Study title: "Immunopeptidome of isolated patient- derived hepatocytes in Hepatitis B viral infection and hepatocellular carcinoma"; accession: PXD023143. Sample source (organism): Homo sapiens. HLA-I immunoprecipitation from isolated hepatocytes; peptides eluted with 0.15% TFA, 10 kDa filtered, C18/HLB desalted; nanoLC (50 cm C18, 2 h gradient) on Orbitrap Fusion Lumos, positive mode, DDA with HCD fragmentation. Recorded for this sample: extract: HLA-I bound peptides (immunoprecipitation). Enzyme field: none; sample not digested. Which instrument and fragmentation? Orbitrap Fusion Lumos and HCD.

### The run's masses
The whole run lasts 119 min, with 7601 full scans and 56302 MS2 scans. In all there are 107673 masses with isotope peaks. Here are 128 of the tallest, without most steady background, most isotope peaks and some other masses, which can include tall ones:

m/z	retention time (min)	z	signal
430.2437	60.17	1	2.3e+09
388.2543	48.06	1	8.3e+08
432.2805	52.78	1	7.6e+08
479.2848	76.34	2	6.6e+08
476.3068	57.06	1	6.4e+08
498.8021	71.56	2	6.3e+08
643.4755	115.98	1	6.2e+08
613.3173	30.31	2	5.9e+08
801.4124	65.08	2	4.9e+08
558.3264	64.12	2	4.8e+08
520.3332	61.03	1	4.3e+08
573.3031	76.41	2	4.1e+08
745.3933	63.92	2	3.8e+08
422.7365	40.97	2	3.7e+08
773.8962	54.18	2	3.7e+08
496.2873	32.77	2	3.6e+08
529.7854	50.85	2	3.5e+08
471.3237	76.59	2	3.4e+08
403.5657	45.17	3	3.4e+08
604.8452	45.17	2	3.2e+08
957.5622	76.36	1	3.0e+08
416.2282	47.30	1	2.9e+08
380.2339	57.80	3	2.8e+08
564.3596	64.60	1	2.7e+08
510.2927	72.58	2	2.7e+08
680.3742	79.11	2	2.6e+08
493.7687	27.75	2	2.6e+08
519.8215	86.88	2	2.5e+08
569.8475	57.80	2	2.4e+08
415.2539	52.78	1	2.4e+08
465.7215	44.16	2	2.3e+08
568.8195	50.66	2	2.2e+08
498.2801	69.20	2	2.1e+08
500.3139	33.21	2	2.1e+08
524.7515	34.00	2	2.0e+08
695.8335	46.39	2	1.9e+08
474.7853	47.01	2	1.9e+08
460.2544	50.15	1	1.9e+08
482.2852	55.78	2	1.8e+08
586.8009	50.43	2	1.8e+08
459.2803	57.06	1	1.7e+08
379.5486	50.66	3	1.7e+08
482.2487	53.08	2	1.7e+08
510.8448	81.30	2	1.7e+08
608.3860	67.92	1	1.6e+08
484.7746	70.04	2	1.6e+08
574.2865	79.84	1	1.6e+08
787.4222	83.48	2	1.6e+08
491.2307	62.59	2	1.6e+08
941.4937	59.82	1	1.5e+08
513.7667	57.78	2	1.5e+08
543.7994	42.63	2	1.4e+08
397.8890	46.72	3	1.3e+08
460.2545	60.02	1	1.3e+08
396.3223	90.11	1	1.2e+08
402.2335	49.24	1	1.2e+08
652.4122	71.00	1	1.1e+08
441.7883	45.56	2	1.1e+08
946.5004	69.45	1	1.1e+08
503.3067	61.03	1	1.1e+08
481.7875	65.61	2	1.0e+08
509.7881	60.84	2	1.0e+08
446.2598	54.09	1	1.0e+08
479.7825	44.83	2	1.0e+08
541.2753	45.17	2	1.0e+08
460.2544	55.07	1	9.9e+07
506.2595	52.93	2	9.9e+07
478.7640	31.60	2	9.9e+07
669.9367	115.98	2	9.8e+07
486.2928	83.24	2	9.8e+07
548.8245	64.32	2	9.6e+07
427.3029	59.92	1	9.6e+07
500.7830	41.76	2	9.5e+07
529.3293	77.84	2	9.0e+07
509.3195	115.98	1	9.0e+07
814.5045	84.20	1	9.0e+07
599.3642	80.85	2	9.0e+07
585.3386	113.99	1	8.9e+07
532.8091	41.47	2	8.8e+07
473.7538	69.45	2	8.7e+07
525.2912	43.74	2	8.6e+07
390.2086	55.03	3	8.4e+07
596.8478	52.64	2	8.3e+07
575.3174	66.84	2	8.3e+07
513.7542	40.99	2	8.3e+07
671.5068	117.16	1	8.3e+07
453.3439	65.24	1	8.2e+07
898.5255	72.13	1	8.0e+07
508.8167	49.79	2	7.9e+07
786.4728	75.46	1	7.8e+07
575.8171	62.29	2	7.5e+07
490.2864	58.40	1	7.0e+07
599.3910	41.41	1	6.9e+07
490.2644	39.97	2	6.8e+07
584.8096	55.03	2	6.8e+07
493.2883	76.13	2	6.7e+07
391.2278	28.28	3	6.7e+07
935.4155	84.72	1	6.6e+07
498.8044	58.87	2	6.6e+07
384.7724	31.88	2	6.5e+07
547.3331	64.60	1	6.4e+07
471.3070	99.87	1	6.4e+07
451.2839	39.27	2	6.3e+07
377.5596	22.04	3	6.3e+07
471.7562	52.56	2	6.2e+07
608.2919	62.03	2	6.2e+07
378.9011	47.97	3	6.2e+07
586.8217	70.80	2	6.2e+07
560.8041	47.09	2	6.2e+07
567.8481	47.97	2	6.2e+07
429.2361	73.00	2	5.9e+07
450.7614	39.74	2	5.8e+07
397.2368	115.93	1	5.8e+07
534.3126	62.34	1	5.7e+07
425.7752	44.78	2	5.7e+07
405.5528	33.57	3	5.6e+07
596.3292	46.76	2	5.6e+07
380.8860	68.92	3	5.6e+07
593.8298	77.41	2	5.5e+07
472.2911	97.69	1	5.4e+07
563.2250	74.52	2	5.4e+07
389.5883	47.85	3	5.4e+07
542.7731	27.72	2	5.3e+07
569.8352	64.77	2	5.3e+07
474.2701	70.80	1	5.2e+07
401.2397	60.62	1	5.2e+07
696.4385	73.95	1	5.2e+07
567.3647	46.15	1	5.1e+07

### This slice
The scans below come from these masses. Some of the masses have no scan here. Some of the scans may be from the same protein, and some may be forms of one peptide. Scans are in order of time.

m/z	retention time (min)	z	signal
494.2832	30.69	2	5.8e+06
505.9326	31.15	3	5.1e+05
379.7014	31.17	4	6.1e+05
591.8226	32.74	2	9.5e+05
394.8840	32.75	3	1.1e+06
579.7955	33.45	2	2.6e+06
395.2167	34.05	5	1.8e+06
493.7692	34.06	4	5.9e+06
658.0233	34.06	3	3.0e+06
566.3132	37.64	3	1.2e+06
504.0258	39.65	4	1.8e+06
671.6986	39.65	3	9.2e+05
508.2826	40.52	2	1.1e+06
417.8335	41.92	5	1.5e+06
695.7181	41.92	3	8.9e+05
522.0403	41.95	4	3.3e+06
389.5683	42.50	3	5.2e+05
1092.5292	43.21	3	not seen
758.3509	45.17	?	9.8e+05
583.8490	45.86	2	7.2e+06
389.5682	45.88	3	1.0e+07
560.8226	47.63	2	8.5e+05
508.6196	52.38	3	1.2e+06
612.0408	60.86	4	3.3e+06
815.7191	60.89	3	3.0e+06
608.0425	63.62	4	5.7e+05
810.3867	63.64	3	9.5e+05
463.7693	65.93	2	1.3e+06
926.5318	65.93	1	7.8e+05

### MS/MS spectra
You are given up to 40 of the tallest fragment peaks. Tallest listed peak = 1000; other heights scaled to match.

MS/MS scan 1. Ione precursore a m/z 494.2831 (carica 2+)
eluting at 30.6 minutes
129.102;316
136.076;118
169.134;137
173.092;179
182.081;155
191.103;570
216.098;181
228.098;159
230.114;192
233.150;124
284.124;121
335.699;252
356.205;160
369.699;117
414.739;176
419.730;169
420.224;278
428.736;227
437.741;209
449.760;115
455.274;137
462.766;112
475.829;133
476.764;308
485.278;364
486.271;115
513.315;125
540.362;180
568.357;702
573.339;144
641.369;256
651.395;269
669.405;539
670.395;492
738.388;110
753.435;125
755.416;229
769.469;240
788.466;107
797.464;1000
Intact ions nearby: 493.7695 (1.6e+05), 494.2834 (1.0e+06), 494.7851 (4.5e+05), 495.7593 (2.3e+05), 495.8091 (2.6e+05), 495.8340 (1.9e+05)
Assignment: AQRVLTQTA
Probability: 99%
Source protein: Sterol regulatory element-binding protein 2 (SREBF2, Q12772)
Ions assigned: 173.092 = y2-H2O, 191.103 = y2, 230.114 = int TQ, 356.205 = b3, 449.760 = b8^2, 455.274 = b4, 485.278 = prec-H2O^2, 540.362 = a5, 568.357 = b5, 651.395 = b6-H2O, 669.405 = b6, 769.469 = a7, 788.466 = y7, 797.464 = b7

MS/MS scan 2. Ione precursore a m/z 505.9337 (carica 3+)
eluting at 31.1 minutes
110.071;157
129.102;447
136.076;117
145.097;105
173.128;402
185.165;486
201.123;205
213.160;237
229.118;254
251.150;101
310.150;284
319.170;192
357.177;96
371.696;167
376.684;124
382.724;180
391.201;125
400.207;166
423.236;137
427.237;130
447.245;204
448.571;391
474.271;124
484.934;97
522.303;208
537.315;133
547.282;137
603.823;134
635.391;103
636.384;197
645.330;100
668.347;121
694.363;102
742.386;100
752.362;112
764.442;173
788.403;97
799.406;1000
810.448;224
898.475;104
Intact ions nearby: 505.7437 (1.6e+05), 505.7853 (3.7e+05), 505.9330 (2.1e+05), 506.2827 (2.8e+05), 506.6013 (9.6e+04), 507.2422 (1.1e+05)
Assignment: TAHIVLEDGTKM[+15.9949]KG
Probability: 90%
Source protein: Carbamoyl-phosphate synthase [ammonia], mitochondrial (CPS1, P31327)
Ions assigned: 110.071 = H immonium, 145.097 = a2, 310.150 = b3, 319.170 = y6^2, 376.684 = y7^2, 423.236 = b4, 448.571 = y12^3, 522.303 = b5, 547.282 = y10^2, 603.823 = y11^2, 635.391 = b6, 752.362 = y7

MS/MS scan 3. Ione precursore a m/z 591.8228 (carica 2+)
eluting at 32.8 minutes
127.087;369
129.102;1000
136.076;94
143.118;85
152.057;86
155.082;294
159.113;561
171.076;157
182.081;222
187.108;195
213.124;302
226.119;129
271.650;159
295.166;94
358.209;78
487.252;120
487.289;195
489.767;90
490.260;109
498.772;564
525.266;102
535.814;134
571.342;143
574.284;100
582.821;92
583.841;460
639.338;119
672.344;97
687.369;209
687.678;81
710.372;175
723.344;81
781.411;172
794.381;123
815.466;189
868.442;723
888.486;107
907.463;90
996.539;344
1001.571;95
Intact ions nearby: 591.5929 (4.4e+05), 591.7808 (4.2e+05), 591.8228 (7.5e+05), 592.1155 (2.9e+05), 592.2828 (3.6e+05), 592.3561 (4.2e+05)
Assignment: SVKSAAKESLY
Probability: 99%
Source protein: Sterol regulatory element-binding protein 2 (SREBF2, Q12772)
Ions assigned: 136.076 = Y immonium, 159.113 = a2, 182.081 = y1, 187.108 = b2, 295.166 = y2, 358.209 = int KSAA, 489.767 = y9-H2O^2, 490.260 = y9-NH3^2, 498.772 = y9^2, 582.821 = prec-H2O^2, 639.338 = y5, 710.372 = y6, 781.411 = y7, 868.442 = y8, 888.486 = b9, 996.539 = y9, 1001.571 = b10

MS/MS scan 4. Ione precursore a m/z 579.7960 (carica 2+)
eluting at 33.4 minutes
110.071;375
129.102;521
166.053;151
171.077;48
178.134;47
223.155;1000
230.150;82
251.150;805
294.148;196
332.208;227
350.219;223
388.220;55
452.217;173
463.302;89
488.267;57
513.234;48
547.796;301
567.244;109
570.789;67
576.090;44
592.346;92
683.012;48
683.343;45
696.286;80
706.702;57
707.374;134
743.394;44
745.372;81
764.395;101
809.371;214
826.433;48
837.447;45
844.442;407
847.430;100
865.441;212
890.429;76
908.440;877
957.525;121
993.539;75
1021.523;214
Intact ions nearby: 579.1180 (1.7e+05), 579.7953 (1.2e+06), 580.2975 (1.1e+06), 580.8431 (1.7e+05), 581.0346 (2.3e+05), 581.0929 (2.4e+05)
Assignment: HIVLEDGTKM[+15.9949]
Probability: 99%
Source protein: Carbamoyl-phosphate synthase [ammonia], mitochondrial (CPS1, P31327)
Ions assigned: 110.071 = H immonium, 166.053 = y1, 223.155 = a2, 230.150 = y2-CH4SO, 251.150 = b2, 294.148 = y2, 332.208 = b3-H2O, 350.219 = b3, 388.220 = y4-CH4SO, 452.217 = y4, 463.302 = b4, 488.267 = b9-H2O^2, 547.796 = prec-CH4SO^2, 567.244 = y5, 570.789 = prec-H2O^2, 592.346 = b5, 696.286 = y6, 707.374 = b6, 745.372 = y7-CH4SO, 764.395 = b7, 809.371 = y7, 837.447 = a8, 844.442 = y8-CH4SO, 847.430 = b8-H2O, 865.441 = b8, 890.429 = y8-H2O, 908.440 = y8, 957.525 = y9-CH4SO, 993.539 = b9, 1021.523 = y9

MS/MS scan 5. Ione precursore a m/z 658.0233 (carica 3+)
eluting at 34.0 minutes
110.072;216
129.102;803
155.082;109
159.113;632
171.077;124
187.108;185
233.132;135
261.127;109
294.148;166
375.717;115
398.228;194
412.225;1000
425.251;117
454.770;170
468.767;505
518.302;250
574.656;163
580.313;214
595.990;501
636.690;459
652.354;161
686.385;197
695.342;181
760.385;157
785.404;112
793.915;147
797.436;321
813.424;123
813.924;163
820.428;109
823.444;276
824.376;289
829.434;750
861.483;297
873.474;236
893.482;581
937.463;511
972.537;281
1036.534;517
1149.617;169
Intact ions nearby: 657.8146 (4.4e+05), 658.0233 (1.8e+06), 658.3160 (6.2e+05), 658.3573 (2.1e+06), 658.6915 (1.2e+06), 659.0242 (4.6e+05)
Assignment: SVKAQTAHIVLEDGTKM[+15.9949]K
Probability: 99%
Source protein: Carbamoyl-phosphate synthase [ammonia], mitochondrial (CPS1, P31327)
Ions assigned: 110.072 = H immonium, 129.102 = y1-H2O, 159.113 = a2, 187.108 = b2, 294.148 = y2, 412.225 = b8^2, 468.767 = b9^2, 518.302 = b10^2, 580.313 = y5, 595.990 = y16^3, 636.690 = prec-CH4SO^3, 652.354 = prec-NH3^3, 686.385 = b7, 695.342 = y6, 760.385 = y7-CH4SO, 785.404 = y14-NH3^2, 793.915 = y14^2, 797.436 = y15-CH4SO^2, 820.428 = y15-H2O^2, 823.444 = b8, 824.376 = y7, 829.434 = y15^2, 861.483 = y16-CH4SO^2, 873.474 = y8-CH4SO, 893.482 = y16^2, 937.463 = y8, 972.537 = y9-CH4SO, 1036.534 = y9, 1149.617 = y10

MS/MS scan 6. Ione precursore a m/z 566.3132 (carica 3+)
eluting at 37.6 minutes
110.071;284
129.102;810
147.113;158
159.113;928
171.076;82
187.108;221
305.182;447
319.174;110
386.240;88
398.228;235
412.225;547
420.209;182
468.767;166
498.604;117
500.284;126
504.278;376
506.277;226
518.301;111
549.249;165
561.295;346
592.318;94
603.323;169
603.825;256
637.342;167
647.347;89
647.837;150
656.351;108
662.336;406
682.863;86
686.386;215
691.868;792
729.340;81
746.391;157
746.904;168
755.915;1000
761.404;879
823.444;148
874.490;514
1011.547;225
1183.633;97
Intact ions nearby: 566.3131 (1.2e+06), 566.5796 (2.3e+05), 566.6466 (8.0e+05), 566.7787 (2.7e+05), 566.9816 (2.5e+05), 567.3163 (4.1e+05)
Compared with scan 5, this peptide measures about 275.13 Da lighter. The peaks in common include scan 5's b2, b7, b8, b8^2, b9^2 and b10^2. Shifted by that mass: that scan's y5 to 305.182 (y3 here), y6 to 420.209 (y4 here), y7 to 549.249 (y5 here), y8 to 662.336 (y6 here), y9 to 761.404 (y7 here).
Assignment: SVKAQTAHIVLEDGTK
Probability: 99%
Source protein: Carbamoyl-phosphate synthase [ammonia], mitochondrial (CPS1, P31327)
Ions assigned: 110.071 = H immonium, 129.102 = y1-H2O, 147.113 = y1, 159.113 = a2, 187.108 = b2, 305.182 = y3, 386.240 = b4, 412.225 = b8^2, 420.209 = y4, 468.767 = b9^2, 504.278 = y14^3, 506.277 = y9^2, 518.301 = b10^2, 549.249 = y5, 592.318 = y11^2, 647.347 = y12-H2O^2, 647.837 = y12-NH3^2, 656.351 = y12^2, 662.336 = y6, 682.863 = y13-H2O^2, 686.386 = b7, 691.868 = y13^2, 746.904 = y14-H2O^2, 755.915 = y14^2, 761.404 = y7, 823.444 = b8, 874.490 = y8, 1011.547 = y9, 1183.633 = y11

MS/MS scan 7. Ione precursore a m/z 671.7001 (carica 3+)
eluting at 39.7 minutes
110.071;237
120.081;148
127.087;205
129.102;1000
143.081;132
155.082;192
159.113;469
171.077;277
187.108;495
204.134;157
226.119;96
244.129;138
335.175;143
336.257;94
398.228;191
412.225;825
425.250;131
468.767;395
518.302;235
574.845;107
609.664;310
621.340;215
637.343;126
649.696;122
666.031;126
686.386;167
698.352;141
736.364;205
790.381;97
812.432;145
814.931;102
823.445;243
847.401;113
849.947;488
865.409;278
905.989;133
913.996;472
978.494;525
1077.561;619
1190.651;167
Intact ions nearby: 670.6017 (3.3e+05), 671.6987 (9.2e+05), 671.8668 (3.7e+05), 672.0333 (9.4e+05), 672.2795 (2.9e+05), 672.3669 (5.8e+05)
Relative to scan 6, the neutral mass is about 316.16 Da heavier. Shared peaks include that scan's b2, b7, b8, b8^2, b9^2 and b10^2. Shifted by that mass: that scan's y3 to 621.340 (y6 here), y4 to 736.364 (y7 here), y5 to 865.409 (y8 here), y6 to 978.494 (y9 here), y7 to 1077.561 (y10 here).
Assignment: SVKAQTAHIVLEDGTKMKG
Probability: 99%
Source protein: Carbamoyl-phosphate synthase [ammonia], mitochondrial (CPS1, P31327)
Ions assigned: 110.071 = H immonium, 159.113 = a2, 187.108 = b2, 204.134 = y2, 335.175 = y3, 412.225 = b8^2, 468.767 = b9^2, 518.302 = b10^2, 574.845 = b11^2, 609.664 = y17^3, 621.340 = y6, 686.386 = b7, 736.364 = y7, 823.445 = b8, 847.401 = y8-H2O, 849.947 = y16^2, 865.409 = y8, 913.996 = y17^2, 978.494 = y9, 1077.561 = y10, 1190.651 = y11

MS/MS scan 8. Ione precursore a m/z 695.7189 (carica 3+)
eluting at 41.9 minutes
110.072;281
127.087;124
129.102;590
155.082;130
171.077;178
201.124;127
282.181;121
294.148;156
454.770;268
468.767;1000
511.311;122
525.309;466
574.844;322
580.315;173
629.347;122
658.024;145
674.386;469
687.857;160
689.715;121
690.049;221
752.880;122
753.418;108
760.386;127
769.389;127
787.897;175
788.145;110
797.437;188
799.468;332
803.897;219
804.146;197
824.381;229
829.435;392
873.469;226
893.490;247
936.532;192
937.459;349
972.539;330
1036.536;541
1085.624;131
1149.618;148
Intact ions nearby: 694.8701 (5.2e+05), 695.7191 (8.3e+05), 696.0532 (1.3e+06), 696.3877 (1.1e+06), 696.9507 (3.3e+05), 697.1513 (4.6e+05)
Compared with scan 5, this peptide measures about 113.09 Da heavier. The peaks in common include scan 5's y2, y5, y7, y8, y9, y10, y15^2 and y16^2. Moved by the same mass, divided by the ion's charge: that scan's b7 to 799.468 (b8 here), b8 to 936.532 (b9 here), b8^2 to 468.767 (b9^2 here), b9^2 to 525.309 (b10^2 here), b10^2 to 574.844 (b11^2 here).
Assignment: LSVKAQTAHIVLEDGTKM[+15.9949]K
Probability: 99%
Source protein: Carbamoyl-phosphate synthase [ammonia], mitochondrial (CPS1, P31327)
Ions assigned: 110.072 = H immonium, 129.102 = y1-H2O, 201.124 = b2, 282.181 = b3-H2O, 294.148 = y2, 468.767 = b9^2, 525.309 = b10^2, 574.844 = b11^2, 580.315 = y5, 658.024 = y18^3, 674.386 = prec-CH4SO^3, 689.715 = prec-H2O^3, 690.049 = prec-NH3^3, 753.418 = b14^2, 760.386 = y7-CH4SO, 797.437 = y15-CH4SO^2, 799.468 = b8, 824.381 = y7, 829.435 = y15^2, 873.469 = y8-CH4SO, 893.490 = y16^2, 936.532 = b9, 937.459 = y8, 972.539 = y9-CH4SO, 1036.536 = y9, 1085.624 = y10-CH4SO, 1149.618 = y10

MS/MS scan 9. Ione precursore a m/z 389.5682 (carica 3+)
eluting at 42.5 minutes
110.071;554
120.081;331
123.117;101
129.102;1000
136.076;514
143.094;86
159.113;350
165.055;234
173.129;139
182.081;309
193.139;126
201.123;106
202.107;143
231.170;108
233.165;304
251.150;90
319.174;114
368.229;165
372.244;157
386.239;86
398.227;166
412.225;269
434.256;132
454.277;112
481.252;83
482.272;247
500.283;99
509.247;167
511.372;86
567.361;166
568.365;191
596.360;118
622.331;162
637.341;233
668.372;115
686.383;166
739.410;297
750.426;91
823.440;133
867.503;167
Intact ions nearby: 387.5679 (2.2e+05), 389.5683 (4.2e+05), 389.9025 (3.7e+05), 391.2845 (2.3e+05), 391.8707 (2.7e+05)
Compared with scan 8, this peptide measures about 918.45 Da lighter. Shared peaks include scan 8's b2. Shifted by that mass, divided by the ion's charge: that scan's y10 to 231.170 (y2 here), y16^2 to 434.256 (y8^2 here).
Assignment: LSVKAQTAHIV
Probability: 98%
Source protein: Carbamoyl-phosphate synthase [ammonia], mitochondrial (CPS1, P31327)
Ions assigned: 110.071 = H immonium, 173.129 = a2, 201.123 = b2, 231.170 = y2, 368.229 = y3, 386.239 = int SVKA, 434.256 = y8^2, 668.372 = y6, 739.410 = y7, 867.503 = y8

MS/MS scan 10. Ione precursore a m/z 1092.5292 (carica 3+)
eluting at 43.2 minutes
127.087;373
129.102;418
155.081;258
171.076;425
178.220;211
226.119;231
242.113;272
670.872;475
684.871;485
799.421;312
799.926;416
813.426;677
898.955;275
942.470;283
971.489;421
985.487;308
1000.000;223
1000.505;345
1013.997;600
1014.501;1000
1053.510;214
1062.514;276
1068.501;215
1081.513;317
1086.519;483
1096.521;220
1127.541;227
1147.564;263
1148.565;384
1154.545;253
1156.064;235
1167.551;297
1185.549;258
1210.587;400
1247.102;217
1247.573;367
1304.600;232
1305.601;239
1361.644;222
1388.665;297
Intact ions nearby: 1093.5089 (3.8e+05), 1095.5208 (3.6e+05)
Assignment: no reliable match

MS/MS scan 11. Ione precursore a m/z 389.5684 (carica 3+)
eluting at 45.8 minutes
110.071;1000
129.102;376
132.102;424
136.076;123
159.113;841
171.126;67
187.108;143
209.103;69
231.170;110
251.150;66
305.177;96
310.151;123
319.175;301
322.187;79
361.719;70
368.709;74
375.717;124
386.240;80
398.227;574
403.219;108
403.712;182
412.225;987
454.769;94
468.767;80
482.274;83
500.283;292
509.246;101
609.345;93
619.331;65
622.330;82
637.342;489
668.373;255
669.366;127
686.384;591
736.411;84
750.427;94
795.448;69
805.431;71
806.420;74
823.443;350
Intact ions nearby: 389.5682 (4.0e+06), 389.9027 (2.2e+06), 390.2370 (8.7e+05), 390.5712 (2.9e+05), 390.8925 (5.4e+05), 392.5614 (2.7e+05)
Against scan 6, the neutral mass is about 530.23 Da lighter. Recurring here: scan 6's b2, b4, b7, b8, b8^2 and b9^2. Shifted by that mass: scan 6's y6 to 132.102 (y1 here), y7 to 231.170 (y2 here).
Assignment: SVKAQTAHIVL
Probability: 99%
Source protein: Carbamoyl-phosphate synthase [ammonia], mitochondrial (CPS1, P31327)
Ions assigned: 110.071 = H immonium, 132.102 = y1, 159.113 = a2, 187.108 = b2, 209.103 = int AH, 231.170 = y2, 251.150 = int HI, 310.151 = int TAH, 322.187 = int AHI, 386.240 = b4, 403.219 = b8-H2O^2, 403.712 = b8-NH3^2, 412.225 = b8^2, 468.767 = b9^2, 668.373 = b7-H2O, 686.384 = b7, 795.448 = a8, 805.431 = b8-H2O, 806.420 = b8-NH3, 823.443 = b8

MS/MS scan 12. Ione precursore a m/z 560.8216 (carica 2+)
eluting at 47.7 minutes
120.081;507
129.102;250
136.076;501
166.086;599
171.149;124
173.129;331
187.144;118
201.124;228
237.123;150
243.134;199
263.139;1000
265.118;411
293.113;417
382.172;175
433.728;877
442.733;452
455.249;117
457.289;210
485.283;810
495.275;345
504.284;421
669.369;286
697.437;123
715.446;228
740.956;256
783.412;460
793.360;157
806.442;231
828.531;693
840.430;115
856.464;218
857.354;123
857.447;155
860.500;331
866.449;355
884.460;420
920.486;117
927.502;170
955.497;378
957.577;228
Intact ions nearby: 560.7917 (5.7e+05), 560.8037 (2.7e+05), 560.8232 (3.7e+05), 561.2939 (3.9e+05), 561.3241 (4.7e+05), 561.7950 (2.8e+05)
Assignment: YELARVKEI
Probability: 99%
Source protein: 1-phosphatidylinositol 3-phosphate 5-kinase (PIKFYVE, Q9Y2I7)
Ions assigned: 136.076 = Y immonium, 243.134 = y2-H2O, 265.118 = a2, 293.113 = b2, 495.275 = b8^2, 697.437 = y6-H2O, 715.446 = y6, 828.531 = y7, 860.500 = b7, 957.577 = y8

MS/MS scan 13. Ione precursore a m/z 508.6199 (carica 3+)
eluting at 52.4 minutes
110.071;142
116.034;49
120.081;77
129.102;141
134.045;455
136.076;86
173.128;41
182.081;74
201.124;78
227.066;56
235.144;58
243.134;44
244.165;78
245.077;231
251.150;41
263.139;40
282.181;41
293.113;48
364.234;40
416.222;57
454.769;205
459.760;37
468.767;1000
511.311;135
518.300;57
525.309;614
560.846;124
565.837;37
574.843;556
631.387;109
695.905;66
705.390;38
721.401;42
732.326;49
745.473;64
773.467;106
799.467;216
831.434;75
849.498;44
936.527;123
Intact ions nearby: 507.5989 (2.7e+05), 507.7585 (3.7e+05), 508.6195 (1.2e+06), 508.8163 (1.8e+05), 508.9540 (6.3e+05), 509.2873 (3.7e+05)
Against scan 8, this peptide measures about 561.30 Da lighter. Recurring here: scan 8's b2, b8, b9, b9^2, b10^2 and b11^2.
Assignment: LSVKAQTAHIVLED
Probability: 99%
Source protein: Carbamoyl-phosphate synthase [ammonia], mitochondrial (CPS1, P31327)
Ions assigned: 110.071 = H immonium, 116.034 = y1-H2O, 134.045 = y1, 173.128 = a2, 201.124 = b2, 243.134 = int LE, 245.077 = y2-H2O, 251.150 = int HI, 282.181 = b3-H2O, 459.760 = b9-H2O^2, 468.767 = b9^2, 525.309 = b10^2, 565.837 = b11-H2O^2, 574.843 = b11^2, 631.387 = b12^2, 695.905 = b13^2, 799.467 = b8, 936.527 = b9

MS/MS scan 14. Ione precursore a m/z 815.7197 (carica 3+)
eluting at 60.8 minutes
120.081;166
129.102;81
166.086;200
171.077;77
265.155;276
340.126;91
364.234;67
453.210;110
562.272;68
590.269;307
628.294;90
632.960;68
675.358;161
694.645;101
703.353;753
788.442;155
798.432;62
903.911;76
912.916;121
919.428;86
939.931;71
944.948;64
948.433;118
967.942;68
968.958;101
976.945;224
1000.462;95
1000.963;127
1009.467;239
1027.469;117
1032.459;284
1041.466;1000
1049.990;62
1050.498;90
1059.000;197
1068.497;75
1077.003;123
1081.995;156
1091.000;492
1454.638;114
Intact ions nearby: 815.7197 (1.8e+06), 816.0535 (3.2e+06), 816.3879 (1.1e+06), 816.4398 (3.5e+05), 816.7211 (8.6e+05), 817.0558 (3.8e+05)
Assignment: EDGTKM[+15.9949]KGYSFGHPSSVAGEVVF
Probability: 90%
Source protein: Carbamoyl-phosphate synthase [ammonia], mitochondrial (CPS1, P31327)
Ions assigned: 120.081 = F immonium, 166.086 = y1, 265.155 = y2, 903.911 = b17-H2O^2, 912.916 = b17^2, 948.433 = b18^2, 967.942 = b19-H2O^2, 976.945 = b19^2, 1032.459 = b20-H2O^2, 1041.466 = b20^2, 1081.995 = b21-H2O^2, 1091.000 = b21^2, 1454.638 = b13

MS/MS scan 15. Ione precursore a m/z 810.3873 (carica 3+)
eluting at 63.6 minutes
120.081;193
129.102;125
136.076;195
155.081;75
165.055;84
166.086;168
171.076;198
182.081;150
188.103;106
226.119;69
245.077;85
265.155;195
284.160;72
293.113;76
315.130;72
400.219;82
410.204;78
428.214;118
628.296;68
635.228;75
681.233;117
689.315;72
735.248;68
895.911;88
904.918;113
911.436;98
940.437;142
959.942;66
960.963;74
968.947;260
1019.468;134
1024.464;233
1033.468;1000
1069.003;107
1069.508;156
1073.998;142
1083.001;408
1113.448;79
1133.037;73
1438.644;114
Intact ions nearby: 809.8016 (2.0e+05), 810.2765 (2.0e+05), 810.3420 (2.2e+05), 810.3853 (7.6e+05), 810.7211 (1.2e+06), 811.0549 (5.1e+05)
Relative to scan 14, this peptide measures about 16.00 Da lighter. The peaks in common include that scan's y1 and y2. Moved by the same mass, divided by the ion's charge: that scan's b13 to 1438.644, b17^2 to 904.918, b18^2 to 940.437, b19^2 to 968.947, b20^2 to 1033.468.
Assignment: EDGTKMKGYSFGHPSSVAGEVVF
Probability: 90%
Source protein: Carbamoyl-phosphate synthase [ammonia], mitochondrial (CPS1, P31327)
Ions assigned: 120.081 = F immonium, 136.076 = Y immonium, 166.086 = y1, 245.077 = b2, 265.155 = y2, 895.911 = b17-H2O^2, 904.918 = b17^2, 940.437 = b18^2, 959.942 = b19-H2O^2, 968.947 = b19^2, 1024.464 = b20-H2O^2, 1033.468 = b20^2, 1073.998 = b21-H2O^2, 1083.001 = b21^2, 1438.644 = b13

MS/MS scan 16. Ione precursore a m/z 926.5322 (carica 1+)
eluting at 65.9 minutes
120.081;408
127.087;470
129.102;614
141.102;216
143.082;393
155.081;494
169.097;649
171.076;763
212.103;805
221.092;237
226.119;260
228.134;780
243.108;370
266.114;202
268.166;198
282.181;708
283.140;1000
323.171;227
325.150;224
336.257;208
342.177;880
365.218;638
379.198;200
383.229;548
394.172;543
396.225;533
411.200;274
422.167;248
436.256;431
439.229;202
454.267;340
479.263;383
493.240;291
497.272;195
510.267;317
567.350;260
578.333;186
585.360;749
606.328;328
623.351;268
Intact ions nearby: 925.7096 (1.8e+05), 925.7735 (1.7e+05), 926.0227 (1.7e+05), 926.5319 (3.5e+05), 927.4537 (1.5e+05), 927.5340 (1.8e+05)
Assignment: VQNPALTAL
Probability: 99%
Source protein: Sterol regulatory element-binding protein 2 (SREBF2, Q12772)
Ions assigned: 228.134 = b2, 282.181 = int PAL, 283.140 = int NPA, 342.177 = b3, 383.229 = int PALT, 396.225 = int NPAL, 411.200 = int QNPA, 439.229 = b4, 454.267 = int PALTA, 493.240 = b5-NH3, 510.267 = b5, 567.350 = y6-H2O, 585.360 = y6, 606.328 = b6-NH3, 623.351 = b6

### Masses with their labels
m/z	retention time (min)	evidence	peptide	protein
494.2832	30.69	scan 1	AQRVLTQTA	SREBF2
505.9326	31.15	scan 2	TAHIVLEDGTKM[+15.9949]KG	CPS1
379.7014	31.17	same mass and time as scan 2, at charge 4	TAHIVLEDGTKM[+15.9949]KG	CPS1
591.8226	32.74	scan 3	SVKSAAKESLY	SREBF2
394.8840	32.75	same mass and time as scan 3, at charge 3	SVKSAAKESLY	SREBF2
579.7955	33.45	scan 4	HIVLEDGTKM[+15.9949]	CPS1
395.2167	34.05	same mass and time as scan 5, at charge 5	SVKAQTAHIVLEDGTKM[+15.9949]K	CPS1
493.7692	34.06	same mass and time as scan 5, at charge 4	SVKAQTAHIVLEDGTKM[+15.9949]K	CPS1
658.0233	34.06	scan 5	SVKAQTAHIVLEDGTKM[+15.9949]K	CPS1
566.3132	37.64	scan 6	SVKAQTAHIVLEDGTK	CPS1
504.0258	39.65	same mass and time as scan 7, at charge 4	SVKAQTAHIVLEDGTKMKG	CPS1
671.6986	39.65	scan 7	SVKAQTAHIVLEDGTKMKG	CPS1
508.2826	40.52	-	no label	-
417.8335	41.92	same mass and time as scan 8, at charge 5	LSVKAQTAHIVLEDGTKM[+15.9949]K	CPS1
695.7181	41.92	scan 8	LSVKAQTAHIVLEDGTKM[+15.9949]K	CPS1
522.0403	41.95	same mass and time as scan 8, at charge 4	LSVKAQTAHIVLEDGTKM[+15.9949]K	CPS1
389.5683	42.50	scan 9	LSVKAQTAHIV	CPS1
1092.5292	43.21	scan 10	no label	-
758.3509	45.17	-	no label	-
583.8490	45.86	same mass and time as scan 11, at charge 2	SVKAQTAHIVL	CPS1
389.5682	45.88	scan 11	SVKAQTAHIVL	CPS1
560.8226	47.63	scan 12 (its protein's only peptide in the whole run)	YELARVKEI	PIKFYVE (rests on one peptide)
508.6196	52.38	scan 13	LSVKAQTAHIVLED	CPS1
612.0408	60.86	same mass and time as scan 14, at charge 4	EDGTKM[+15.9949]KGYSFGHPSSVAGEVVF	CPS1
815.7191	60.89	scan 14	EDGTKM[+15.9949]KGYSFGHPSSVAGEVVF	CPS1
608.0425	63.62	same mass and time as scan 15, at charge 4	EDGTKMKGYSFGHPSSVAGEVVF	CPS1
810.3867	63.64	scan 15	EDGTKMKGYSFGHPSSVAGEVVF	CPS1
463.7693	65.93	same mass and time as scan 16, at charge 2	VQNPALTAL	SREBF2
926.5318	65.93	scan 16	VQNPALTAL	SREBF2

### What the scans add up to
- Scans 1, 3 and 16: 3 peptides of Sterol regulatory element-binding protein 2 (SREBF2, Q12772). These scans cover residues 208-216, 269-277 and 776-786 of its 1141 residues.
- Scans 2, 4, 5, 6, 7, 8, 9, 11, 13, 14 and 15: 10 peptides of Carbamoyl-phosphate synthase [ammonia], mitochondrial (CPS1, P31327). These scans cover residues 39-73 of its 1500 residues.